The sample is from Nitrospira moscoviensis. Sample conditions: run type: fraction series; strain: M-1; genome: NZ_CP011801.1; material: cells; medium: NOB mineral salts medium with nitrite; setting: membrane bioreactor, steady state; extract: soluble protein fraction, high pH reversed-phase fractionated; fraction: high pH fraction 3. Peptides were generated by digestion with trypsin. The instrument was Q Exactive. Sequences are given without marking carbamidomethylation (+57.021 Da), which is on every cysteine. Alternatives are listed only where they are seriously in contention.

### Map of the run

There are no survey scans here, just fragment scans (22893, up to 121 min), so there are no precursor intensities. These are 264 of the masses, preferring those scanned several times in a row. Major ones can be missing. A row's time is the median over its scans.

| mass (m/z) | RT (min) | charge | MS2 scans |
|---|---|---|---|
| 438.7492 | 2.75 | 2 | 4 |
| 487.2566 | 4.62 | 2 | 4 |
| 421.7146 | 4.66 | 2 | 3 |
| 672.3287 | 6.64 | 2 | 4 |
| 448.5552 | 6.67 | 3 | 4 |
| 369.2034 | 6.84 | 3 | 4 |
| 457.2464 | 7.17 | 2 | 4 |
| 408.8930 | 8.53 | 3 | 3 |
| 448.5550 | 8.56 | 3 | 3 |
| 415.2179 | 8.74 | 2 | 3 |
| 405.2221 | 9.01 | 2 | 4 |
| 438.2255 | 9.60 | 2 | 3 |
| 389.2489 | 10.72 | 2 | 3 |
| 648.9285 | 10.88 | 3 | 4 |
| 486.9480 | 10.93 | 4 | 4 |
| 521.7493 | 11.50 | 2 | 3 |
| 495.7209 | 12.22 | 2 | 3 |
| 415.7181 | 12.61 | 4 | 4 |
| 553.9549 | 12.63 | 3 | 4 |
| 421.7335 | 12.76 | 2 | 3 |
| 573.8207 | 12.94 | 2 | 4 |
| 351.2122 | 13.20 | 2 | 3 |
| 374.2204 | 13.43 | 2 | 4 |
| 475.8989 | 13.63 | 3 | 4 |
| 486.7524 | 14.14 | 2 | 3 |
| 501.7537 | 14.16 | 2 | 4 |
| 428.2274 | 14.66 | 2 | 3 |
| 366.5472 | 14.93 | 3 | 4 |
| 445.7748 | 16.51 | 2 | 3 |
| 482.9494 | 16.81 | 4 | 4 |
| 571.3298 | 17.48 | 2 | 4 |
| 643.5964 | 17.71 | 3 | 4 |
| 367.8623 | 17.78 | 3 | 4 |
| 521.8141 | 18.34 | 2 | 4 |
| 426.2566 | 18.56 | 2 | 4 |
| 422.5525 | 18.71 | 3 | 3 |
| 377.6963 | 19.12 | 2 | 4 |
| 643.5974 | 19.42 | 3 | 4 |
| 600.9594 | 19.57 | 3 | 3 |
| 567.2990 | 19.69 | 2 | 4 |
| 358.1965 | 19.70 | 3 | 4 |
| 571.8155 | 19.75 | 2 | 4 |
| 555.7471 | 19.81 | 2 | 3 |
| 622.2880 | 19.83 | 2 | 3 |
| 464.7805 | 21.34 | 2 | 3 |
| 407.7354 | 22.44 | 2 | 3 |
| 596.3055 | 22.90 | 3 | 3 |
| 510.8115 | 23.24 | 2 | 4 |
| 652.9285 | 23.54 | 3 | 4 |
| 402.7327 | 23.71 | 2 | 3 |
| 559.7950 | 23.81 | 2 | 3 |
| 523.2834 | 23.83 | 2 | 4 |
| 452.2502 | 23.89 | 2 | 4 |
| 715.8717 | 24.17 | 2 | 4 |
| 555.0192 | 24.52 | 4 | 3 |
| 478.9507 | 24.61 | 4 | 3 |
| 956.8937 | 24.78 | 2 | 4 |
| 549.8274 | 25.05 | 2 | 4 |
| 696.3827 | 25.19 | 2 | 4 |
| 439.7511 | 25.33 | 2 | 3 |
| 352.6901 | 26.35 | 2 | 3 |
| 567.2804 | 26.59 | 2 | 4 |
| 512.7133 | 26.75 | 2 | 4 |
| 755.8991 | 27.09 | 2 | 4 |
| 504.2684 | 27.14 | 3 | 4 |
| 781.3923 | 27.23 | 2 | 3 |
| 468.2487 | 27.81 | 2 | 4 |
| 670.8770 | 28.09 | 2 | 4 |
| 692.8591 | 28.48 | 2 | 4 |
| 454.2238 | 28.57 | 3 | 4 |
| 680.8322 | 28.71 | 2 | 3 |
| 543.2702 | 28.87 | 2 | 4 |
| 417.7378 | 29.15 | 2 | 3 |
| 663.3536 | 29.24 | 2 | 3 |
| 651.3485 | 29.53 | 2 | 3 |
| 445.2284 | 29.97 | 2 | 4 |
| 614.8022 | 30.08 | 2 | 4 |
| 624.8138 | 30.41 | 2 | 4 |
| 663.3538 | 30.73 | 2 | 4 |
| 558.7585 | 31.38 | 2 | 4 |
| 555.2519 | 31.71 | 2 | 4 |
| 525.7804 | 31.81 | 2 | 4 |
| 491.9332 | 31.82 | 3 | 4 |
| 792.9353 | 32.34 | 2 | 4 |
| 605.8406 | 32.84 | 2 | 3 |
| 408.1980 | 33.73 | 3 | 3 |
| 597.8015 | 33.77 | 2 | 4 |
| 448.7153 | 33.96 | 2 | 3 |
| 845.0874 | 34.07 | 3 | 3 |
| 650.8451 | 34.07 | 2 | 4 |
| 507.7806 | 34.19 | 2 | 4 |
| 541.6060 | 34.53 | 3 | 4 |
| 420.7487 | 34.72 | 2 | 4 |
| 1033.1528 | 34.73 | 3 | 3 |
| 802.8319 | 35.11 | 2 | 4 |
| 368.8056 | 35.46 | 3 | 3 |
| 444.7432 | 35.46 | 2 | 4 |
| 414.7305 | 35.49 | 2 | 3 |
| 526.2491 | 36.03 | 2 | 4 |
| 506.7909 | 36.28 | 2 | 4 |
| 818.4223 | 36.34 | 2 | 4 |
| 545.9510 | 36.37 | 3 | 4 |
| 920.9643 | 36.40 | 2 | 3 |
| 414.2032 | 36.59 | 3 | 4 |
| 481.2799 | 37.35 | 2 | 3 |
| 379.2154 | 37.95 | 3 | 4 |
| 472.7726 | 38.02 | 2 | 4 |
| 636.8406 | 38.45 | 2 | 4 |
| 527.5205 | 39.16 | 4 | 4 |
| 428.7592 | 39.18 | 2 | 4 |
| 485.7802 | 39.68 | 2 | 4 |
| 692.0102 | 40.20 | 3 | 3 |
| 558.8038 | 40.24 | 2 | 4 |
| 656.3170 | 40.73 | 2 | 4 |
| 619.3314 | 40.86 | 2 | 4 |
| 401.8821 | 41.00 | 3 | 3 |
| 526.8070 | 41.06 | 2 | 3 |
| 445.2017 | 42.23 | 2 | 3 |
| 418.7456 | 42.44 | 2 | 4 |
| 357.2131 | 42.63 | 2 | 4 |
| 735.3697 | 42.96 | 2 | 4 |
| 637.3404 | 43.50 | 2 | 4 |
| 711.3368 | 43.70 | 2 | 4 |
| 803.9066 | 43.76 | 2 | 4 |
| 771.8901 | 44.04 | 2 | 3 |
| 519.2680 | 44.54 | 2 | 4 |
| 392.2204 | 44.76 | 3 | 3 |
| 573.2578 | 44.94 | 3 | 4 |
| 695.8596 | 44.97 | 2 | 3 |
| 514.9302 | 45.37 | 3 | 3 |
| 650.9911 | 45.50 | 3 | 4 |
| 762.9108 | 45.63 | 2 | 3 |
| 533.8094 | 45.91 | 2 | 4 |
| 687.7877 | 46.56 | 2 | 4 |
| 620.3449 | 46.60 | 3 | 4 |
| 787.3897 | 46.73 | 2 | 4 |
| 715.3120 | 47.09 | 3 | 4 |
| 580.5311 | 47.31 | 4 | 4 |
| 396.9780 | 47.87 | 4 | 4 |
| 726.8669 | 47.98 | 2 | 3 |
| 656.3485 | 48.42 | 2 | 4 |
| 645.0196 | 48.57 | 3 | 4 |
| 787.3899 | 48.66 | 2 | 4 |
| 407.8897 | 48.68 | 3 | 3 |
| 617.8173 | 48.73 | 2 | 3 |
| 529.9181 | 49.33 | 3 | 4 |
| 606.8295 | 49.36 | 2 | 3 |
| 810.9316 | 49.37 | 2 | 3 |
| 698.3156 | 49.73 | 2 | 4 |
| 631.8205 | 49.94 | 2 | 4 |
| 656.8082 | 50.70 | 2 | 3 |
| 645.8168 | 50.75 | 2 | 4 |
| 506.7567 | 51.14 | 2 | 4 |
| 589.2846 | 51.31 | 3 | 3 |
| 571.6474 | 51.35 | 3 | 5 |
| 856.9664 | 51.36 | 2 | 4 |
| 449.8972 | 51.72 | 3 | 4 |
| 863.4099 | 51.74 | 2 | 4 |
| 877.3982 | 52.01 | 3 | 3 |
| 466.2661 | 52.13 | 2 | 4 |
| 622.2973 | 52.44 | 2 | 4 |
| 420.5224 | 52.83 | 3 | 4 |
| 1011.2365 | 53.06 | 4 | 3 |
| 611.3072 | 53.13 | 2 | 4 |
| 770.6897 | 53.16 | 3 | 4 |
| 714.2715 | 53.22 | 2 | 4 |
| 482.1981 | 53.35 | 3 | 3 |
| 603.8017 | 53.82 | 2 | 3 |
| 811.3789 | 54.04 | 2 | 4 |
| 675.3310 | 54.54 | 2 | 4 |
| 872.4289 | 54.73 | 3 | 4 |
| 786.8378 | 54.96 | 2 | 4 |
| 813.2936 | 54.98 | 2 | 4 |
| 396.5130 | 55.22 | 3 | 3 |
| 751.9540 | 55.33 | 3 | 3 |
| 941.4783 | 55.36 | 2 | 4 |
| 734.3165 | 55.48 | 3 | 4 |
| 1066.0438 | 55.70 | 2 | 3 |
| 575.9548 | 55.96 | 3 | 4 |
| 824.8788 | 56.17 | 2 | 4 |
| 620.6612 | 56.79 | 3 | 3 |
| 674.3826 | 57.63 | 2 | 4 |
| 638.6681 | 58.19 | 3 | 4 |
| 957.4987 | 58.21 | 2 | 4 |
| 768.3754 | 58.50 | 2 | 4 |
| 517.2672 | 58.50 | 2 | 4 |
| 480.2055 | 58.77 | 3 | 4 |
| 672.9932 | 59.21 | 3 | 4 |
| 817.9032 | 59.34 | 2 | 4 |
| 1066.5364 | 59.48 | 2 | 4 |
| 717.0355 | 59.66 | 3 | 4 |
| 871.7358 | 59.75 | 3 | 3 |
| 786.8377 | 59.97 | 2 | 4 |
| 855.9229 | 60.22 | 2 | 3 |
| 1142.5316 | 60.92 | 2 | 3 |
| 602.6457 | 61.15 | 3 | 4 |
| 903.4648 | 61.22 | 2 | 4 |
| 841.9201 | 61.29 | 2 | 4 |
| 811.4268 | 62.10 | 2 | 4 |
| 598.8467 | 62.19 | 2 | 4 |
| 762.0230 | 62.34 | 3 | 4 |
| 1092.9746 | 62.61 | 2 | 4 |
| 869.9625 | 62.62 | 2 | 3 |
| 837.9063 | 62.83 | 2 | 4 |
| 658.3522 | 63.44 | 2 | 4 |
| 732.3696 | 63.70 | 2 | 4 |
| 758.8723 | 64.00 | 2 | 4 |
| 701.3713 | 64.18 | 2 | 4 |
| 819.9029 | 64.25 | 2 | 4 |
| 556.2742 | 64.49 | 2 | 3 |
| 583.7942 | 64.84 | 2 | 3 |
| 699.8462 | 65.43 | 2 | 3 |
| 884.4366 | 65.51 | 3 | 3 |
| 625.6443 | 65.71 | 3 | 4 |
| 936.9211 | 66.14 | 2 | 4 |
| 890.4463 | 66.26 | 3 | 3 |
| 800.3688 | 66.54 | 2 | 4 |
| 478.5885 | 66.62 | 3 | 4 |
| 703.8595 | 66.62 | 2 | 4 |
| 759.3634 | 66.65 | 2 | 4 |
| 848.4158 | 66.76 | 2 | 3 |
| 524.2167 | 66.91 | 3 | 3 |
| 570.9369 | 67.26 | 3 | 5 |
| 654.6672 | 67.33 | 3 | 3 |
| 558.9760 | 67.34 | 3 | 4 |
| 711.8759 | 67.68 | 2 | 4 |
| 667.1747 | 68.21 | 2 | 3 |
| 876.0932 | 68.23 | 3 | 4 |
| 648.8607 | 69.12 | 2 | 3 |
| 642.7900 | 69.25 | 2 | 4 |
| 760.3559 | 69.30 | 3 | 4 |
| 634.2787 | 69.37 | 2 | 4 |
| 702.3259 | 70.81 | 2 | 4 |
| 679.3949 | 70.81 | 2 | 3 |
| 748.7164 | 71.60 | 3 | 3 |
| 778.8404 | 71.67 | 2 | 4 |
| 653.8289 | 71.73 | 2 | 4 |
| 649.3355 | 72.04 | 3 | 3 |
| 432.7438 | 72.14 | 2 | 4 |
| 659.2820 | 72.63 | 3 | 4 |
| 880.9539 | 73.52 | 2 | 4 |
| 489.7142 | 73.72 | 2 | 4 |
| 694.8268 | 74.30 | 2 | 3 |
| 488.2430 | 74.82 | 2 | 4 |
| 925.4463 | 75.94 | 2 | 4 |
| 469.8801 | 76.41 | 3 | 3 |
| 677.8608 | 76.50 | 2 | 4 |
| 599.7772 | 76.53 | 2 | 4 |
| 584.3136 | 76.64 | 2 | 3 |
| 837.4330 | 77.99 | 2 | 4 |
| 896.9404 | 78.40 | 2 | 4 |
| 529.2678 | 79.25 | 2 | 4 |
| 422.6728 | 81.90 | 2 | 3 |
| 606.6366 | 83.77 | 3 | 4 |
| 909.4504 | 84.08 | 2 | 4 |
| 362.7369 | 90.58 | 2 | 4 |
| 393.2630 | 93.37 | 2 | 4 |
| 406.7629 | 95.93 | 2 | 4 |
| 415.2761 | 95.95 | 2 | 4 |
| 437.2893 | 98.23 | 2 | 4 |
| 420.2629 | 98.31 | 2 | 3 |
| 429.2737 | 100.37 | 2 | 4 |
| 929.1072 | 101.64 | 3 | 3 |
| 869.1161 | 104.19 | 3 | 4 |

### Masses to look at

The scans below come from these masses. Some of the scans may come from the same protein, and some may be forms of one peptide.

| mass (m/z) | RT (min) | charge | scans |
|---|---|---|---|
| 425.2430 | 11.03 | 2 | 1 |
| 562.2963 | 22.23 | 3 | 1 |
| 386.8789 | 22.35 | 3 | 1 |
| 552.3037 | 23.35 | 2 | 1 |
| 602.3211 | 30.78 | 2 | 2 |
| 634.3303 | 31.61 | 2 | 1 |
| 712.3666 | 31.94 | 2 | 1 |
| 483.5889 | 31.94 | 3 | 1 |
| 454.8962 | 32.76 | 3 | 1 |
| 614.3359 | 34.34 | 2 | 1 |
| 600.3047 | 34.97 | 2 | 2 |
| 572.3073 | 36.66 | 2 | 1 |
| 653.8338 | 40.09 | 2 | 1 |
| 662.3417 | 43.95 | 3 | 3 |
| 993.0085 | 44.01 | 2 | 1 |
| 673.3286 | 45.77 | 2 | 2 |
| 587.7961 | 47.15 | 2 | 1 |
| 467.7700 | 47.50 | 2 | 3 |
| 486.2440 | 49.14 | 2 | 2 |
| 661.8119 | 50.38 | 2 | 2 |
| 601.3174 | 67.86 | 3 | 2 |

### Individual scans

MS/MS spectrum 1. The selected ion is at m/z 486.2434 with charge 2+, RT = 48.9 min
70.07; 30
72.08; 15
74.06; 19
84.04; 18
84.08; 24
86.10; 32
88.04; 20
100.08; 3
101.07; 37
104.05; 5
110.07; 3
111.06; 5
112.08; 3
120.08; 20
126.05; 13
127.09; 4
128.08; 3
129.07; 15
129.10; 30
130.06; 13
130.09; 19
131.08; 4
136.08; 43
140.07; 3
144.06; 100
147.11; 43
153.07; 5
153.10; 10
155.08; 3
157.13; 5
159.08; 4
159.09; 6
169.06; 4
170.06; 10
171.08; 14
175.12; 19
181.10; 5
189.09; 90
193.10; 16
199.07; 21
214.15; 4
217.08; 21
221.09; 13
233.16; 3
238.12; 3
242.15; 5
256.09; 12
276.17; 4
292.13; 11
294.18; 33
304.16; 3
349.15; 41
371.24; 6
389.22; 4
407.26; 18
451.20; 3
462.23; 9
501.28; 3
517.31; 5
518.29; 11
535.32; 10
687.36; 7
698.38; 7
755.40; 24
Suggested sequence: DTGYQLFK
Certainty: 99%
Protein: Phage-related protein (NITMOv2_2030, A0A0K2GCY5)
Explained peaks: {"147.11": "y1 +K", "294.18": "y2 +F", "407.26": "y3 +L", "535.32": "y4 +Q", "698.38": "y5 +Y", "755.40": "y6 +G", "217.08": "b2 +DT", "129.10": "y1-H2O", "130.09": "y1-NH3", "276.17": "y2-H2O", "517.31": "y4-H2O", "518.29": "y4-NH3", "199.07": "b2-H2O", "256.09": "b3-H2O", "88.04": "a1", "189.09": "a2", "131.08": "internal TG-CO", "159.08": "internal TG", "193.10": "internal GY-CO", "214.15": "internal QL-CO", "221.09": "internal GY", "242.15": "internal QL", "292.13": "internal YQ", "349.15": "internal GYQ", "389.22": "internal QLF", "462.23": "internal GYQL", "74.06": "immonium T", "84.04": "immonium Q-NH3", "84.08": "immonium K-NH3", "86.10": "immonium L/I", "101.07": "immonium Q", "120.08": "immonium F", "136.08": "immonium Y"}

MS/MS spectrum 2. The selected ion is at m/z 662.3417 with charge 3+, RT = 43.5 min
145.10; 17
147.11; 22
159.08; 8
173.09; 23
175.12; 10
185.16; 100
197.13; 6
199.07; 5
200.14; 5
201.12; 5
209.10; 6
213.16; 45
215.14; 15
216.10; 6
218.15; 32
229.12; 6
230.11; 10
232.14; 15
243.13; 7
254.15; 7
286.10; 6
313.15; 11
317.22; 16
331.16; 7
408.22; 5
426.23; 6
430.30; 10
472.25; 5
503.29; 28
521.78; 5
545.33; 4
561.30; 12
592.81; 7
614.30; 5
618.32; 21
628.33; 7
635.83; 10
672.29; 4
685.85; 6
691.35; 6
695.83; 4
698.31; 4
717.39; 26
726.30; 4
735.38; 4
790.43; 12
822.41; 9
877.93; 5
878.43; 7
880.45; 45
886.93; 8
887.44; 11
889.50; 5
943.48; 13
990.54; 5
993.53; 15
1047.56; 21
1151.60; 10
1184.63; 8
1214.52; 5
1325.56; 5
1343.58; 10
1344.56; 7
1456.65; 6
Suggested sequence: VLESSVDAHGTVGSTDIVAK
Certainty: 99%
Protein: Lipoprotein (NITMOv2_1176, A0A0K2GAH5)
Explained peaks: {"147.11": "y1 +K", "218.15": "y2 +A", "317.22": "y3 +V", "430.30": "y4 +I", "545.33": "y5 +D", "790.43": "y8 +GST", "889.50": "y9 +V", "990.54": "y10 +T", "1047.56": "y11 +G", "1184.63": "y12 +H", "592.81": "y12++", "628.33": "y13++ +A", "685.85": "y14++ +D", "735.38": "y15++ +V", "822.41": "y17++ +SS", "886.93": "y18++ +E", "943.48": "y19++ +L", "213.16": "b2 +VL", "200.14": "y2-H2O", "201.12": "y2-NH3", "877.93": "y18-H2O++", "878.43": "y18-NH3++", "185.16": "a2", "159.08": "internal GT", "209.10": "internal AH", "215.14": "internal LE-CO", "229.12": "internal DI", "243.13": "internal LE", "887.44": "y18++ isotope"}

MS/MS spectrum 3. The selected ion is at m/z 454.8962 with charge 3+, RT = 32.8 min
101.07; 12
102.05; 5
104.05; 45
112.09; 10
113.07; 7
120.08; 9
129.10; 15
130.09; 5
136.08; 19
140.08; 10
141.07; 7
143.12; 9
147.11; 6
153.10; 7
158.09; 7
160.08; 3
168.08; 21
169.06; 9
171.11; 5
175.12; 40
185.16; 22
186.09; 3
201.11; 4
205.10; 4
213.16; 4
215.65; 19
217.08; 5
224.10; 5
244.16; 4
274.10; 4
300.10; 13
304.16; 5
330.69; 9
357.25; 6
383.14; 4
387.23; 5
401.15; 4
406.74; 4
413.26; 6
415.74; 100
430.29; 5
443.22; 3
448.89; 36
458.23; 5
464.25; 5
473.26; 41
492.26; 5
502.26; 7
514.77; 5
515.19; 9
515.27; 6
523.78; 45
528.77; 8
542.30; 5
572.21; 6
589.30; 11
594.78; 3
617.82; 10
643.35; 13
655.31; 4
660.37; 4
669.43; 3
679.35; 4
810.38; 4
Suggested sequence: QGMTDGLTEVRR
Certainty: 99%
Protein: Uncharacterized protein (NITMOv2_4420, A0A0K2GIM0)
Explained peaks: {"175.12": "y1 +R", "430.29": "y3 +VR", "215.65": "y3++", "660.37": "y5 +TE", "330.69": "y5++", "387.23": "y6++ +L", "415.74": "y7++ +G", "473.26": "y8++ +D", "523.78": "y9++ +T", "589.30": "y10++ +M", "617.82": "y11++ +G", "186.09": "b2 +QG", "594.78": "b11++", "413.26": "y3-NH3", "542.30": "y4-NH3", "643.35": "y5-NH3", "406.74": "y7-H2O++", "464.25": "y8-H2O++", "514.77": "y9-H2O++", "168.08": "b2-H2O", "169.06": "b2-NH3", "300.10": "b3-NH3", "401.15": "b4-NH3", "515.19": "b5-H2O", "572.21": "b6-H2O", "101.07": "a1", "158.09": "a2", "448.89": "prec-H2O+++", "143.12": "internal GL-CO", "171.11": "internal GL", "217.08": "internal TD", "274.10": "internal TDG", "102.05": "immonium E", "104.05": "immonium M", "112.09": "immonium R-NH3", "515.27": "y9-H2O++ isotope"}

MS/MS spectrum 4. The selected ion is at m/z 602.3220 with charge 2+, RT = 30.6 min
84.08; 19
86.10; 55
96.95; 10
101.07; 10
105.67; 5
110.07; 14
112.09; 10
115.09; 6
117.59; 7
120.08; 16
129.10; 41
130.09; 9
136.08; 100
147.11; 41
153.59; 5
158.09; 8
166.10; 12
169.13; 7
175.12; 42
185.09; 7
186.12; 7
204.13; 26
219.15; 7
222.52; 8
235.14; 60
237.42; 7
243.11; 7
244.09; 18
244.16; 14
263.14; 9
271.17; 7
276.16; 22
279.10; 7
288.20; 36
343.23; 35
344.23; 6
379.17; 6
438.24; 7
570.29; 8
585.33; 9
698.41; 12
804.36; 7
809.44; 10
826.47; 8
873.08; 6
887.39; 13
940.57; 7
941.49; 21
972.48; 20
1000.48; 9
Suggested sequence: VYDQLNQPVK
Certainty: 99%
Protein: Uncharacterized protein (NITMOv2_2076, A0A0K2GC19)
Explained peaks: {"147.11": "y1 +K", "343.23": "y3 +PV", "585.33": "y5 +NQ", "698.41": "y6 +L", "826.47": "y7 +Q", "941.49": "y8 +D", "263.14": "b2 +VY", "129.10": "y1-H2O", "130.09": "y1-NH3", "809.44": "y7-NH3", "235.14": "a2", "244.09": "internal DQ", "84.08": "immonium K-NH3", "86.10": "immonium L/I", "101.07": "immonium Q", "136.08": "immonium Y"}

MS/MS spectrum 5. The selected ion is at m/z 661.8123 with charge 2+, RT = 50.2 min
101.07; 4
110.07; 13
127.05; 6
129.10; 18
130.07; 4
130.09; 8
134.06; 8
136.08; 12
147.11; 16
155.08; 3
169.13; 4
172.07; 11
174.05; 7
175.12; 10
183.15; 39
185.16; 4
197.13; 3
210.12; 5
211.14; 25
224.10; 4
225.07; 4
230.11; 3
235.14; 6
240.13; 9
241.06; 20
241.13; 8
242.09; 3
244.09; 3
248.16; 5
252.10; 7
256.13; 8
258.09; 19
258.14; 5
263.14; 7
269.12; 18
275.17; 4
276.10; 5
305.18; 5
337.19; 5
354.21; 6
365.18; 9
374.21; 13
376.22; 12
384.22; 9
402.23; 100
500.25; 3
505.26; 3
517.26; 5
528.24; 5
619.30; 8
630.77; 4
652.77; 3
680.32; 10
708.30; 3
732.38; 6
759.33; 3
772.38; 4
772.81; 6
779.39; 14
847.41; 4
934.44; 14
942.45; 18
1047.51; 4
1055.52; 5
Suggested sequence: unassigned
Some peaks fit a peptide that may have been co-isolated: GNPLYVYDPGTK, 2+, precursor 662.33. Ions: y1 147.11, b2 172.07, y2 248.16, b3 269.12, y3 305.18, y4 402.23, y5 517.26, y6 680.32, y7 779.39, y8 942.45

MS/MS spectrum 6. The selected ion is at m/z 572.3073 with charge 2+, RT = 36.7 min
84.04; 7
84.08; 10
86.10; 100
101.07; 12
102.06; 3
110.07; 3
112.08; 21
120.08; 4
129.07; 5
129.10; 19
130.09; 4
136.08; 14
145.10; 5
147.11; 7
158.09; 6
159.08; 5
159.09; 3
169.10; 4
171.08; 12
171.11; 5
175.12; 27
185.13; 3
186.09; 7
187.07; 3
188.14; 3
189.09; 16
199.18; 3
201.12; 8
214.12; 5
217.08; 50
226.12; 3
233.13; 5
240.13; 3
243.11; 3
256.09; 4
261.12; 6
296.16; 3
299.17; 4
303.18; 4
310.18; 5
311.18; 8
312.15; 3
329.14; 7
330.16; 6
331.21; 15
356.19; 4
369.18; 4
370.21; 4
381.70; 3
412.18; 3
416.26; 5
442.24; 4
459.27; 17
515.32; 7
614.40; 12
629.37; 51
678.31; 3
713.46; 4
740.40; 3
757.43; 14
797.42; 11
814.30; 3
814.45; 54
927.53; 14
Suggested sequence: TDLGQGIQGVR
Certainty: 99%
Protein: Uncharacterized protein (NITMOv2_4420, A0A0K2GIM0)
Explained peaks: {"175.12": "y1 +R", "331.21": "y3 +GV", "459.27": "y4 +Q", "629.37": "y6 +GI", "757.43": "y7 +Q", "814.45": "y8 +G", "927.53": "y9 +L", "217.08": "b2 +TD", "330.16": "b3 +L", "158.09": "y1-NH3", "442.24": "y4-NH3", "740.40": "y7-NH3", "797.42": "y8-NH3", "312.15": "b3-H2O", "369.18": "b4-H2O", "189.09": "a2", "171.11": "internal LG", "186.09": "internal GQ", "243.11": "internal GQG", "299.17": "internal LGQ", "356.19": "internal LGQG", "84.04": "immonium Q-NH3", "86.10": "immonium L/I", "101.07": "immonium Q"}

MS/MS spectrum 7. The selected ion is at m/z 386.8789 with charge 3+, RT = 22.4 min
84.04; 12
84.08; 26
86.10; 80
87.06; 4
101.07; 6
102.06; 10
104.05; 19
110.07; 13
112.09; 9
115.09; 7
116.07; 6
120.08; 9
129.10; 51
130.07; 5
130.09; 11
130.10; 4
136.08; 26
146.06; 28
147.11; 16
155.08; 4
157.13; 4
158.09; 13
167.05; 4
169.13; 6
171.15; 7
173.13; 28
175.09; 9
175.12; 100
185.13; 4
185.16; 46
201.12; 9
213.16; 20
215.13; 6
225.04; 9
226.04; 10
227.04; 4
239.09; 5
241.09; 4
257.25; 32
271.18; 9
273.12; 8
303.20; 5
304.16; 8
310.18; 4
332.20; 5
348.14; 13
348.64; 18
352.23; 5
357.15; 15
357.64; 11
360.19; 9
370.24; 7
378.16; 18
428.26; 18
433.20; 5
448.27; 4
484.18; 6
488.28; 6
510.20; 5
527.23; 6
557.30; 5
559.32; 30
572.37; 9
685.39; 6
Suggested sequence: MAASLKEPVGR
Certainty: 45%
Protein: ATP-dependent RNA helicase HrpB (hrpB, A0A0K2GCM0), if the peptide is right
Explained peaks: {"175.12": "y1 +R", "428.26": "y4 +PVG", "557.30": "y5 +E", "685.39": "y6 +K", "158.09": "y1-NH3", "175.09": "a2", "84.04": "immonium E-H2O", "84.08": "immonium K-NH3", "86.10": "immonium L/I", "102.06": "immonium E", "104.05": "immonium M", "112.09": "immonium R-NH3"}

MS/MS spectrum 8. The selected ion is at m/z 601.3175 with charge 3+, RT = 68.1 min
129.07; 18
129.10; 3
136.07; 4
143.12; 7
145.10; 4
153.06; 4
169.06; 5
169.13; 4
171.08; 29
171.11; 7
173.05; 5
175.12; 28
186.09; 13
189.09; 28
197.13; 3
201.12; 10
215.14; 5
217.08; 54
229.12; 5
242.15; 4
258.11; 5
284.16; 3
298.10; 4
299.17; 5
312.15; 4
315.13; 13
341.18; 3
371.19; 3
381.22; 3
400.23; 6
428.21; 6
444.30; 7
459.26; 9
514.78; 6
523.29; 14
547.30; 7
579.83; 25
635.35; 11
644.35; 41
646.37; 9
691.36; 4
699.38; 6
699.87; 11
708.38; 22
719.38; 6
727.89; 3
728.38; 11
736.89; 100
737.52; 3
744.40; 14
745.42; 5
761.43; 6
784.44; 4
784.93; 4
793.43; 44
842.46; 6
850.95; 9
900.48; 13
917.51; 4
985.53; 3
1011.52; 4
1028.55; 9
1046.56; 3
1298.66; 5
Suggested sequence: TDLGQEIQGVSTELRR
Certainty: 99%
Protein: Uncharacterized protein (NITMOv2_4420, A0A0K2GIM0)
Explained peaks: {"175.12": "y1 +R", "444.30": "y3 +LR", "761.43": "y6 +STE", "381.22": "y6++", "917.51": "y8 +GV", "459.26": "y8++", "523.29": "y9++ +Q", "579.83": "y10++ +I", "644.35": "y11++ +E", "708.38": "y12++ +Q", "736.89": "y13++ +G", "793.43": "y14++ +L", "850.95": "y15++ +D", "217.08": "b2 +TD", "744.40": "y6-NH3", "900.48": "y8-NH3", "1028.55": "y9-NH3", "514.78": "y9-NH3++", "635.35": "y11-H2O++", "699.38": "y12-H2O++", "699.87": "y12-NH3++", "727.89": "y13-H2O++", "728.38": "y13-NH3++", "784.44": "y14-H2O++", "784.93": "y14-NH3++", "312.15": "b3-H2O", "189.09": "a2", "186.09": "internal GQ", "201.12": "internal DL-CO", "229.12": "internal DL", "258.11": "internal QE", "299.17": "internal LGQ", "315.13": "internal GQE", "371.19": "internal QEI", "428.21": "internal LGQE"}
Looks chimeric with: GLASEEMDEPVVFPQR, 3+, precursor 601.96. Ions: b2 171.11, b3 242.15, y3 400.23, y4 547.30, y5 646.37

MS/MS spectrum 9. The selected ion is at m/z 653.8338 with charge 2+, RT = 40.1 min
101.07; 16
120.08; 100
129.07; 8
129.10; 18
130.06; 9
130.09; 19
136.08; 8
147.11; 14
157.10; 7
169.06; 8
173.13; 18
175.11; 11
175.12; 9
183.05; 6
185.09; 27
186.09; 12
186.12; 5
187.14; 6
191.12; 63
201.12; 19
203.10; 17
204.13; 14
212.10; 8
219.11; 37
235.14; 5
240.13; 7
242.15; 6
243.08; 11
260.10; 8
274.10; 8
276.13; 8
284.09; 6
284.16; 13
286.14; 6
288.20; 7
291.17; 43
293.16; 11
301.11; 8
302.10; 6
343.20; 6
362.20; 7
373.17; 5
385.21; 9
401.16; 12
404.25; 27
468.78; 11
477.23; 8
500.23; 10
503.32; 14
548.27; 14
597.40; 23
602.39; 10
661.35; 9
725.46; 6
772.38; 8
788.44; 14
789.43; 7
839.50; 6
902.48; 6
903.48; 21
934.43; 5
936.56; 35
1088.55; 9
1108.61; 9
Suggested sequence: FAGQDGEVVISGK
Certainty: 99%
Protein: Lipoprotein (NITMOv2_1176, A0A0K2GAH5)
Explained peaks: {"147.11": "y1 +K", "204.13": "y2 +G", "291.17": "y3 +S", "404.25": "y4 +I", "503.32": "y5 +V", "602.39": "y6 +V", "788.44": "y8 +GE", "903.48": "y9 +D", "1088.55": "y11 +GQ", "219.11": "b2 +FA", "276.13": "b3 +G", "129.10": "y1-H2O", "130.09": "y1-NH3", "186.12": "y2-H2O", "191.12": "a2", "129.07": "internal AG", "173.13": "internal IS-CO", "186.09": "internal GQ", "201.12": "internal IS", "284.09": "internal DGE-H2O", "286.14": "internal GEV", "301.11": "internal GQD", "302.10": "internal DGE", "385.21": "internal GEVV", "401.16": "internal DGEV", "101.07": "immonium Q", "120.08": "immonium F"}

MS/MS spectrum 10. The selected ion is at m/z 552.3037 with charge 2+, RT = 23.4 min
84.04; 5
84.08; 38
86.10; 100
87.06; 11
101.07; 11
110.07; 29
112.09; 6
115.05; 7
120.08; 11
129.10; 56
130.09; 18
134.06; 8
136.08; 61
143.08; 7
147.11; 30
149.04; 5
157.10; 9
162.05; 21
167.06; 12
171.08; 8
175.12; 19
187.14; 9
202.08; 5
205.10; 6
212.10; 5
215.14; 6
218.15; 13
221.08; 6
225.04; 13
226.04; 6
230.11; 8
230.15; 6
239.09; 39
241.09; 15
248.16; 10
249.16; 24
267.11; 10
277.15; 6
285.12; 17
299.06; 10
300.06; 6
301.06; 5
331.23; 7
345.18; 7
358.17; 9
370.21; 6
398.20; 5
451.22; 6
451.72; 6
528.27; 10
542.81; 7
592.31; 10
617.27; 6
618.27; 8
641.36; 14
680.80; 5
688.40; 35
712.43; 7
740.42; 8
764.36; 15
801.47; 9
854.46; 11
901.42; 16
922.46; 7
Suggested sequence: GGSTITQQLAK
Certainty: 99%
Protein: Putative Penicillin-binding protein 1B (NITMOv2_4097, A0A0K2GI04)
Explained peaks: {"147.11": "y1 +K", "218.15": "y2 +A", "331.23": "y3 +L", "688.40": "y6 +TQQ", "801.47": "y7 +I", "115.05": "b2 +GG", "202.08": "b3 +S", "129.10": "y1-H2O", "130.09": "y1-NH3", "285.12": "b4-H2O", "398.20": "b5-H2O", "87.06": "a2", "358.17": "internal TQQ", "370.21": "internal QQL", "84.04": "immonium Q-NH3", "84.08": "immonium K-NH3", "86.10": "immonium L/I", "101.07": "immonium Q"}

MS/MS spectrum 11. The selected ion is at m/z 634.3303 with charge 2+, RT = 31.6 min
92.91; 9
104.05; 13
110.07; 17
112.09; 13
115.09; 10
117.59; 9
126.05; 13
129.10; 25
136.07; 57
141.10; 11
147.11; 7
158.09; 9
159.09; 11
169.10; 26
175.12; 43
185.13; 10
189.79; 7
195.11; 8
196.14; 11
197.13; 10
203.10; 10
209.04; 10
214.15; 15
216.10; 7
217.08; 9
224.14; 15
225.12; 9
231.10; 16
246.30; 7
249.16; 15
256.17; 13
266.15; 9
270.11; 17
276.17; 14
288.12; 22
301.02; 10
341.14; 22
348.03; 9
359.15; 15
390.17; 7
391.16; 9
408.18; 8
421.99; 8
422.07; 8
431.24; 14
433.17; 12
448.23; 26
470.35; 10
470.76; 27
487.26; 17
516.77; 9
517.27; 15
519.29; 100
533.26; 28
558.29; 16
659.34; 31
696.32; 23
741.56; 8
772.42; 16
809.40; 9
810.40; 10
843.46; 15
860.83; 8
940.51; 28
Suggested sequence: TEPPAITAPSGAR
Certainty: 99%
Protein: Uncharacterized protein (NITMOv2_2242, A0A0K2GCI4)
Explained peaks: {"175.12": "y1 +R", "487.26": "y5", "558.29": "y6 +A", "659.34": "y7 +T", "772.42": "y8 +I", "843.46": "y9 +A", "940.51": "y10 +P", "470.76": "y10++", "519.29": "y11++ +P", "231.10": "b2 +TE", "158.09": "y1-NH3", "203.10": "a2", "216.10": "internal SGA", "266.15": "internal PPA", "112.09": "immonium R-NH3"}

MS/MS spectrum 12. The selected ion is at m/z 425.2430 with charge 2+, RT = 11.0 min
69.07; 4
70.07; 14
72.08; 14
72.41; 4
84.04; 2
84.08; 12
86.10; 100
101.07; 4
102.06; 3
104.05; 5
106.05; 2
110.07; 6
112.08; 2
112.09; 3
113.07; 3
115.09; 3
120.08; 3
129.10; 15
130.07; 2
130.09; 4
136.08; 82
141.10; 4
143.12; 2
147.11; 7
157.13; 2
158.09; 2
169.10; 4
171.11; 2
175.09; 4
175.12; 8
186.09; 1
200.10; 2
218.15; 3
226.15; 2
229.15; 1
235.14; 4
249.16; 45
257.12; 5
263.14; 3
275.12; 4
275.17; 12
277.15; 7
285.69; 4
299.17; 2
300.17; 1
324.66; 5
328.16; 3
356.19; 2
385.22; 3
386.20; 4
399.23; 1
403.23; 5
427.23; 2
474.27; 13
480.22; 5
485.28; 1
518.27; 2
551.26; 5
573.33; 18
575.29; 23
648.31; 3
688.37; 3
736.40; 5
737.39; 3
Suggested sequence: IYVAQGAK
Certainty: 99%
Protein: Uncharacterized protein (NITMOv2_2076, A0A0K2GC19)
Explained peaks: {"147.11": "y1 +K", "218.15": "y2 +A", "275.17": "y3 +G", "403.23": "y4 +Q", "474.27": "y5 +A", "573.33": "y6 +V", "736.40": "y7 +Y", "277.15": "b2 +IY", "129.10": "y1-H2O", "130.09": "y1-NH3", "385.22": "y4-H2O", "386.20": "y4-NH3", "249.16": "a2", "143.12": "internal VA-CO", "158.09": "internal QG-CO", "171.11": "internal VA", "186.09": "internal QG", "200.10": "internal AQ", "235.14": "internal YV-CO", "257.12": "internal AQG", "263.14": "internal YV", "299.17": "internal VAQ", "328.16": "internal AQGA", "356.19": "internal VAQG", "72.08": "immonium V", "84.04": "immonium Q-NH3", "84.08": "immonium K-NH3", "86.10": "immonium L/I", "101.07": "immonium Q", "136.08": "immonium Y"}

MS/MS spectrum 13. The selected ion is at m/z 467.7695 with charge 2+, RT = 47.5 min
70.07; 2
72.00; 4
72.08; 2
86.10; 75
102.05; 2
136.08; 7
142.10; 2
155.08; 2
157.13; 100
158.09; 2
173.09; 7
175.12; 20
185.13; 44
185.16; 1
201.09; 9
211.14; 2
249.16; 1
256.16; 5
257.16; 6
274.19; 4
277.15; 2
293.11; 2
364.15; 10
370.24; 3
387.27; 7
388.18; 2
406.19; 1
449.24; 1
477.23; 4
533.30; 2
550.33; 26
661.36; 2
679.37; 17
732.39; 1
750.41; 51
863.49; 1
Suggested sequence: ALAEYLVR
Certainty: 99%
Protein: Lipoprotein (NITMOv2_1176, A0A0K2GAH5)
Explained peaks: {"175.12": "y1 +R", "274.19": "y2 +V", "387.27": "y3 +L", "550.33": "y4 +Y", "679.37": "y5 +E", "750.41": "y6 +A", "863.49": "y7 +L", "185.13": "b2 +AL", "256.16": "b3 +A", "158.09": "y1-NH3", "257.16": "y2-NH3", "370.24": "y3-NH3", "533.30": "y4-NH3", "157.13": "a2", "173.09": "internal AE-CO", "201.09": "internal AE", "249.16": "internal YL-CO", "277.15": "internal YL", "293.11": "internal EY", "364.15": "internal AEY", "388.18": "internal EYL-H2O", "406.19": "internal EYL", "477.23": "internal LAEY", "72.08": "immonium V", "86.10": "immonium L/I", "102.05": "immonium E", "136.08": "immonium Y"}

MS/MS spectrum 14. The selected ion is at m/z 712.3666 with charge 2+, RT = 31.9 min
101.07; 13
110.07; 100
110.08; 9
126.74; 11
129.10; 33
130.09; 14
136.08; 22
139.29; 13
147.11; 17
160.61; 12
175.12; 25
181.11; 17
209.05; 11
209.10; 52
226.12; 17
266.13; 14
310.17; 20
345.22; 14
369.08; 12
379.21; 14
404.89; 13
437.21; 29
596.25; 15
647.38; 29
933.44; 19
Suggested sequence: HAGILHEDLQYK
Certainty: 90%
Protein: Uncharacterized protein (NITMOv2_4420, A0A0K2GIM0)
Explained peaks: {"147.11": "y1 +K", "310.17": "y2 +Y", "209.10": "b2 +HA", "266.13": "b3 +G", "379.21": "b4 +I", "437.21": "b8++", "129.10": "y1-H2O", "130.09": "y1-NH3", "181.11": "a2", "101.07": "immonium Q", "110.07": "immonium H", "136.08": "immonium Y"}

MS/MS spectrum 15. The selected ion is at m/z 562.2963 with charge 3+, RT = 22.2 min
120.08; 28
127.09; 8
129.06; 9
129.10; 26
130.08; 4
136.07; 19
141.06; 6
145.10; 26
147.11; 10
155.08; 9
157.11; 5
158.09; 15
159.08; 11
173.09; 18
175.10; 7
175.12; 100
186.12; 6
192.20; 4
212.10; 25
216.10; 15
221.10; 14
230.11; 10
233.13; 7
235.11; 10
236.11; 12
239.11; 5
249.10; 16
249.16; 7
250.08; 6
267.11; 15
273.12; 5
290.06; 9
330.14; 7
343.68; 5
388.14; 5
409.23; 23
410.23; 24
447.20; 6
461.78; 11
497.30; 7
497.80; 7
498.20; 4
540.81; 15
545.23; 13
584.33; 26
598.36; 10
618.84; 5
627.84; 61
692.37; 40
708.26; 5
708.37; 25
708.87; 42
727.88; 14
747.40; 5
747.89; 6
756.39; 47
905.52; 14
Suggested sequence: ATGAESSSAPARPAAALR as its M+1 isotope
Certainty: 99%
Protein: Uncharacterized protein (NITMOv2_2076, A0A0K2GC19)
Explained peaks: {"175.12": "y1 +R", "598.36": "y6", "461.78": "y9++ +PAR", "497.30": "y10++ +A", "540.81": "y11++ +S", "584.33": "y12++ +S", "627.84": "y13++ +S", "692.37": "y14++ +E", "727.88": "y15++ +A", "756.39": "y16++ +G", "173.09": "b2 +AT", "230.11": "b3 +G", "157.11": "y1-H2O", "158.09": "y1-NH3", "905.52": "y9-NH3", "618.84": "y13-H2O++", "747.40": "y16-H2O++", "747.89": "y16-NH3++", "155.08": "b2-H2O", "212.10": "b3-H2O", "145.10": "a2", "129.06": "internal GA", "141.06": "internal TG-H2O", "159.08": "internal TG", "497.80": "y10++ isotope"}

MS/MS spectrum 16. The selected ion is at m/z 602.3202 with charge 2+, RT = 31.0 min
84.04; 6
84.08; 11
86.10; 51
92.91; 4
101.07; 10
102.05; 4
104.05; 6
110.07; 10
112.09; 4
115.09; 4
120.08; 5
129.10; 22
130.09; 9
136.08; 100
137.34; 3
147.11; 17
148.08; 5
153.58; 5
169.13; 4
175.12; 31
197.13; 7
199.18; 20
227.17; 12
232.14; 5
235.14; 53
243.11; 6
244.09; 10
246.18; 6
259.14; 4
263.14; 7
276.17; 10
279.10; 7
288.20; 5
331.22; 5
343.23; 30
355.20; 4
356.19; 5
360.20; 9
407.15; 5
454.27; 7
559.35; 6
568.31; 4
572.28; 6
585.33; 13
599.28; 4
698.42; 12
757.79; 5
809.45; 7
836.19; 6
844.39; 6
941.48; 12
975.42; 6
The same precursor as scan 4 and at about the same time. Recurring here: scan 4's b2, y1, y3, y5 and y6.
Suggested sequence: VYDQLNQPVK
Certainty: 99%
Protein: Uncharacterized protein (NITMOv2_2076, A0A0K2GC19)
Explained peaks: {"147.11": "y1 +K", "246.18": "y2 +V", "343.23": "y3 +P", "585.33": "y5 +NQ", "698.42": "y6 +L", "263.14": "b2 +VY", "129.10": "y1-H2O", "130.09": "y1-NH3", "454.27": "y4-NH3", "568.31": "y5-NH3", "809.45": "y7-NH3", "235.14": "a2", "169.13": "internal PV-CO", "197.13": "internal PV", "243.11": "internal NQ", "244.09": "internal DQ", "279.10": "internal YD", "356.19": "internal QLN", "407.15": "internal YDQ", "84.04": "immonium Q-NH3", "84.08": "immonium K-NH3", "86.10": "immonium L/I", "101.07": "immonium Q", "136.08": "immonium Y"}

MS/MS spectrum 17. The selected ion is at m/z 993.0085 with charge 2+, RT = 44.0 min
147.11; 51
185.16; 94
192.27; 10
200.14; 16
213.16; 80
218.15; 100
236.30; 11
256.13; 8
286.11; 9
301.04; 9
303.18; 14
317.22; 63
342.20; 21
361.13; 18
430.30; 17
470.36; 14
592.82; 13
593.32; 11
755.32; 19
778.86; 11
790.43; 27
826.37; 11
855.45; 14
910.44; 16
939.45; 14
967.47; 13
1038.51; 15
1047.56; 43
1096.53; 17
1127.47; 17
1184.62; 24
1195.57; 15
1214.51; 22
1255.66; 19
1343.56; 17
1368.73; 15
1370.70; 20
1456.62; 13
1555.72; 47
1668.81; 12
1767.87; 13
Same neutral mass as scan 2, in a different charge state and at about the same time. The peaks in common include that scan's b2, y1, y2, y3, y4, y8, y11 and y12.
Suggested sequence: VLESSVDAHGTVGSTDIVAK
Certainty: 99%
Protein: Lipoprotein (NITMOv2_1176, A0A0K2GAH5)
Explained peaks: {"147.11": "y1 +K", "218.15": "y2 +A", "317.22": "y3 +V", "430.30": "y4 +I", "790.43": "y8", "1047.56": "y11 +GTV", "1184.62": "y12 +H", "1255.66": "y13 +A", "1370.70": "y14 +D", "213.16": "b2 +VL", "342.20": "b3 +E", "1096.53": "b11", "1555.72": "b16", "1668.81": "b17 +I", "1767.87": "b18 +V", "200.14": "y2-H2O", "185.16": "a2", "361.13": "internal GSTD"}

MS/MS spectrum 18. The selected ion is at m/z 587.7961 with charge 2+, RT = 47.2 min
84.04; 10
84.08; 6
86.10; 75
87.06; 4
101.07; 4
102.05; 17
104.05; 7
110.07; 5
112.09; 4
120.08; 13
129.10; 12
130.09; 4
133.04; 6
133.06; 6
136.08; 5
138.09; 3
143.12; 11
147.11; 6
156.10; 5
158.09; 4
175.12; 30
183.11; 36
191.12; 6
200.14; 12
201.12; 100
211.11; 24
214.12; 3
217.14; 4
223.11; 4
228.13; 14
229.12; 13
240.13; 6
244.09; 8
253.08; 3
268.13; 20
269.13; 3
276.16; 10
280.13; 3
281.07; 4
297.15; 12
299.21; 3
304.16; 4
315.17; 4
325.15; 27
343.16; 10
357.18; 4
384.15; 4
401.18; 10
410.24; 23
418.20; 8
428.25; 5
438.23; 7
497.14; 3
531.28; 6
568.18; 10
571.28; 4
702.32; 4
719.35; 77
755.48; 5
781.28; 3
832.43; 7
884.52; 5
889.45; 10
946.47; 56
Suggested sequence: EVGGIMGLNER
Certainty: 99%
Protein: Putative RNA polymerase sigma-E factor (Sigma-24) (NITMOv2_4588, A0A0K2GJ48)
Explained peaks: {"175.12": "y1 +R", "304.16": "y2 +E", "418.20": "y3 +N", "531.28": "y4 +L", "719.35": "y6 +MG", "832.43": "y7 +I", "889.45": "y8 +G", "946.47": "y9 +G", "229.12": "b2 +EV", "343.16": "b4 +GG", "158.09": "y1-NH3", "401.18": "y3-NH3", "571.28": "y5-NH3", "702.32": "y6-NH3", "211.11": "b2-H2O", "268.13": "b3-H2O", "325.15": "b4-H2O", "438.23": "b5-H2O", "102.05": "a1", "201.12": "a2", "315.17": "a4", "200.14": "internal LN-CO", "214.12": "internal VGG", "228.13": "internal LN", "244.09": "internal NE", "357.18": "internal LNE", "84.04": "immonium E-H2O", "86.10": "immonium L/I", "87.06": "immonium N", "104.05": "immonium M", "112.09": "immonium R-NH3"}

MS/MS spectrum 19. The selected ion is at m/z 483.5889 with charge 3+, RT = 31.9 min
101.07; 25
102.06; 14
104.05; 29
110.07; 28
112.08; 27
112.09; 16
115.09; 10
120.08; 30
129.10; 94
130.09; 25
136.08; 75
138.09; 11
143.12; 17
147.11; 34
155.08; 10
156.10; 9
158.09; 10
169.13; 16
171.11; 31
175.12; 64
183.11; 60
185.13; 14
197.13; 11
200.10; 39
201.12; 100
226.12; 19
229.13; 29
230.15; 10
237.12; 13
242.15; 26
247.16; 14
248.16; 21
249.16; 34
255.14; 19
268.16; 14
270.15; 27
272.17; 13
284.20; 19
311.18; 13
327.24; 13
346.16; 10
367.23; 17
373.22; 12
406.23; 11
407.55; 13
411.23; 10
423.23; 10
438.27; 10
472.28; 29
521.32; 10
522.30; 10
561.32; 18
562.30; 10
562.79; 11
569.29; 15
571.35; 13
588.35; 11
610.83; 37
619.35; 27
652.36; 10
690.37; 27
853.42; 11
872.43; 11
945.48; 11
Suggested sequence: EVPGRPIMYGTTK
Certainty: 99%
Protein: Segregation and condensation protein B (scpB, A0A0K2G9Y9)
Explained peaks: {"147.11": "y1 +K", "248.16": "y2 +T", "406.23": "y4 +GT", "569.29": "y5 +Y", "562.30": "y10++", "610.83": "y11++ +P", "407.55": "y11+++", "270.15": "b5++", "129.10": "y1-H2O", "130.09": "y1-NH3", "230.15": "y2-H2O", "102.06": "a1", "201.12": "a2", "311.18": "internal PGR", "521.32": "internal PGRPI", "652.36": "internal PGRPIM", "104.05": "immonium M", "112.09": "immonium R-NH3", "136.08": "immonium Y", "562.79": "y10++ isotope"}

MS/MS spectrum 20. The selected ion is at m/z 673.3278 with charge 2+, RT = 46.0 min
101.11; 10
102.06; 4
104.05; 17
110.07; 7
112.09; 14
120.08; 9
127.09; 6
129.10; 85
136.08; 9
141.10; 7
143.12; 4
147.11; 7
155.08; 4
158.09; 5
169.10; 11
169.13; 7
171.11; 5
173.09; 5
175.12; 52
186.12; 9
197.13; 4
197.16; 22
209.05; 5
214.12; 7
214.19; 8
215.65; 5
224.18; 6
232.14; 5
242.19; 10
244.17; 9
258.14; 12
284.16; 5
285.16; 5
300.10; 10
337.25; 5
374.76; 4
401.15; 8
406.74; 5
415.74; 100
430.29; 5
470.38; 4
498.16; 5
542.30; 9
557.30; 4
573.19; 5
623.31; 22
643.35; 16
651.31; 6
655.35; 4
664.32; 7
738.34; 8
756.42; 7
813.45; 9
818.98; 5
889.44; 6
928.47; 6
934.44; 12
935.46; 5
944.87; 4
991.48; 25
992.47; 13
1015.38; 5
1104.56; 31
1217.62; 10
Compared with scan 3, the neutral mass is about 17.03 Da lighter. The peaks in common include that scan's y1, y3 and y7++.
Suggested sequence: (-17.03)-QGMTDGLTEVRR
Certainty: 99%
Protein: Uncharacterized protein (NITMOv2_4420, A0A0K2GIM0)
Explained peaks: {"175.12": "y1 +R", "430.29": "y3 +VR", "415.74": "y7++", "300.10": "b3 +(-17.03)-QGM", "401.15": "b4 +T", "573.19": "b6 +DG", "158.09": "y1-NH3", "542.30": "y4-NH3", "643.35": "y5-NH3", "813.45": "y7-NH3", "406.74": "y7-H2O++", "928.47": "y8-NH3", "498.16": "b5-H2O", "664.32": "prec-H2O++", "102.06": "immonium E", "104.05": "immonium M", "112.09": "immonium R-NH3"}
Looks chimeric with: KILGPVDAVYDR, 2+, precursor 673.37. Ions: b2 242.19, y5 623.31, y6 738.34, y9 991.48, y10 1104.56

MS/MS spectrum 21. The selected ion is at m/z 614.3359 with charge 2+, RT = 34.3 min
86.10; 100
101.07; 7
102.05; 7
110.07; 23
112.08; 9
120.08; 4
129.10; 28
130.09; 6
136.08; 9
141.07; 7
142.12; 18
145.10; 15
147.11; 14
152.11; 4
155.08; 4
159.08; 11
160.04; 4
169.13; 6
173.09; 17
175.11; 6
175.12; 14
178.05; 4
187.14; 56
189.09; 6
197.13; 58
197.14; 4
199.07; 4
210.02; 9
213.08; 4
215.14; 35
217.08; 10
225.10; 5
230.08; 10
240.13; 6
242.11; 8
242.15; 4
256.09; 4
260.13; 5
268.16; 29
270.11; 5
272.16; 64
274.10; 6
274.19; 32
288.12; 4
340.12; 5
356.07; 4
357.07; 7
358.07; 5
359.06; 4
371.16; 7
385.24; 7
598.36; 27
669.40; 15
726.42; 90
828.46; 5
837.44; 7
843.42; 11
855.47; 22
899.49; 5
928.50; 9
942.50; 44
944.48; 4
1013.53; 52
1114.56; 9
Suggested sequence: TAVIPNGIDTAR
Certainty: 90%
Protein: Putative Lipopolysaccharide core biosynthesis glycosyltransferase (NITMOv2_4396, A0A0K2GIK3)
Explained peaks: {"175.12": "y1 +R", "843.42": "y8", "173.09": "b2 +TA", "272.16": "b3 +V", "385.24": "b4 +I", "155.08": "b2-H2O", "145.10": "a2", "270.11": "internal DTA-H2O", "288.12": "internal DTA", "86.10": "immonium L/I"}

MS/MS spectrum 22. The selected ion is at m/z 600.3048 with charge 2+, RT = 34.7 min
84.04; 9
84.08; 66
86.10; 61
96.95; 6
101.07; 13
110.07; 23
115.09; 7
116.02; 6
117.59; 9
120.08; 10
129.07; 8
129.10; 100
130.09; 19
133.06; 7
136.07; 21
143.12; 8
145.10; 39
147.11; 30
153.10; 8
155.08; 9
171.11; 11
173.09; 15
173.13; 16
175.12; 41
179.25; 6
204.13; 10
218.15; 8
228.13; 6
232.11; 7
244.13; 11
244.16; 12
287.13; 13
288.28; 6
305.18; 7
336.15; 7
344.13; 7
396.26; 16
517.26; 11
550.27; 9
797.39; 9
Suggested sequence: none found

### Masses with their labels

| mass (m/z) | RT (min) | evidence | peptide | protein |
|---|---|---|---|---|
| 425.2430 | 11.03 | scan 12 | IYVAQGAK | Uncharacterized protein (A0A0K2GC19) |
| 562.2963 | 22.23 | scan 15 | ATGAESSSAPARPAAALR as its M+1 isotope | Uncharacterized protein (A0A0K2GC19) |
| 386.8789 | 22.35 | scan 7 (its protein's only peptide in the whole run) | MAASLKEPVGR (only a guess) | hrpB, if the peptide is right (rests on one peptide) |
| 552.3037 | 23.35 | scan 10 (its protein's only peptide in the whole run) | GGSTITQQLAK | Putative Penicillin-binding protein 1B (A0A0K2GI04) (rests on one peptide) |
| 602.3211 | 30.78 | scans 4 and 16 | VYDQLNQPVK | Uncharacterized protein (A0A0K2GC19) |
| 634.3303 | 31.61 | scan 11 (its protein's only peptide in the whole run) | TEPPAITAPSGAR | Uncharacterized protein (A0A0K2GCI4) (rests on one peptide) |
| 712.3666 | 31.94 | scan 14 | HAGILHEDLQYK | Uncharacterized protein (A0A0K2GIM0) |
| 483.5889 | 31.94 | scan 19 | EVPGRPIMYGTTK | scpB |
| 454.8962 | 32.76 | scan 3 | QGMTDGLTEVRR | Uncharacterized protein (A0A0K2GIM0) |
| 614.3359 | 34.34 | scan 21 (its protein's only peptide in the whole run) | TAVIPNGIDTAR | Putative Lipopolysaccharide core biosynthesis glycosyltransferase (A0A0K2GIK3) (rests on one peptide) |
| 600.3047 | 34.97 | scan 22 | unassigned | - |
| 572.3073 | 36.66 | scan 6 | TDLGQGIQGVR | Uncharacterized protein (A0A0K2GIM0) |
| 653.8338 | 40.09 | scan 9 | FAGQDGEVVISGK | Lipoprotein (A0A0K2GAH5) |
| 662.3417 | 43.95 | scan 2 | VLESSVDAHGTVGSTDIVAK | Lipoprotein (A0A0K2GAH5) |
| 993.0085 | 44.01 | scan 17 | VLESSVDAHGTVGSTDIVAK | Lipoprotein (A0A0K2GAH5) |
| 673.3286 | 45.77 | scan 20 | (-17.03)-QGMTDGLTEVRR | Uncharacterized protein (A0A0K2GIM0) |
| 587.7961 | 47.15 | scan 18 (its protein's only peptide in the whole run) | EVGGIMGLNER | Putative RNA polymerase sigma-E factor (Sigma-24) (A0A0K2GJ48) (rests on one peptide) |
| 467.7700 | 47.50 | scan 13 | ALAEYLVR | Lipoprotein (A0A0K2GAH5) |
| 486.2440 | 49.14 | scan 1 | DTGYQLFK | Phage-related protein (A0A0K2GCY5) |
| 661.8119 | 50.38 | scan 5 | unassigned | - |
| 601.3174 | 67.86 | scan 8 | TDLGQEIQGVSTELRR | Uncharacterized protein (A0A0K2GIM0) |

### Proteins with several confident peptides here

- Scans 2, 9, 13 and 17: 3 peptides of Lipoprotein (NITMOv2_1176, A0A0K2GAH5). These scans cover residues 92-99 and 110-142 of its 207 residues.
- Scans 3, 6, 8, 14 and 20: 4 peptides of Uncharacterized protein (NITMOv2_4420, A0A0K2GIM0). These scans cover residues 44-55, 139-149, 161-176 and 188-199 of its 250 residues.
- Scans 4, 12, 15 and 16: 3 peptides of Uncharacterized protein (NITMOv2_2076, A0A0K2GC19). These scans cover residues 70-79, 104-111 and 181-198 of its 222 residues.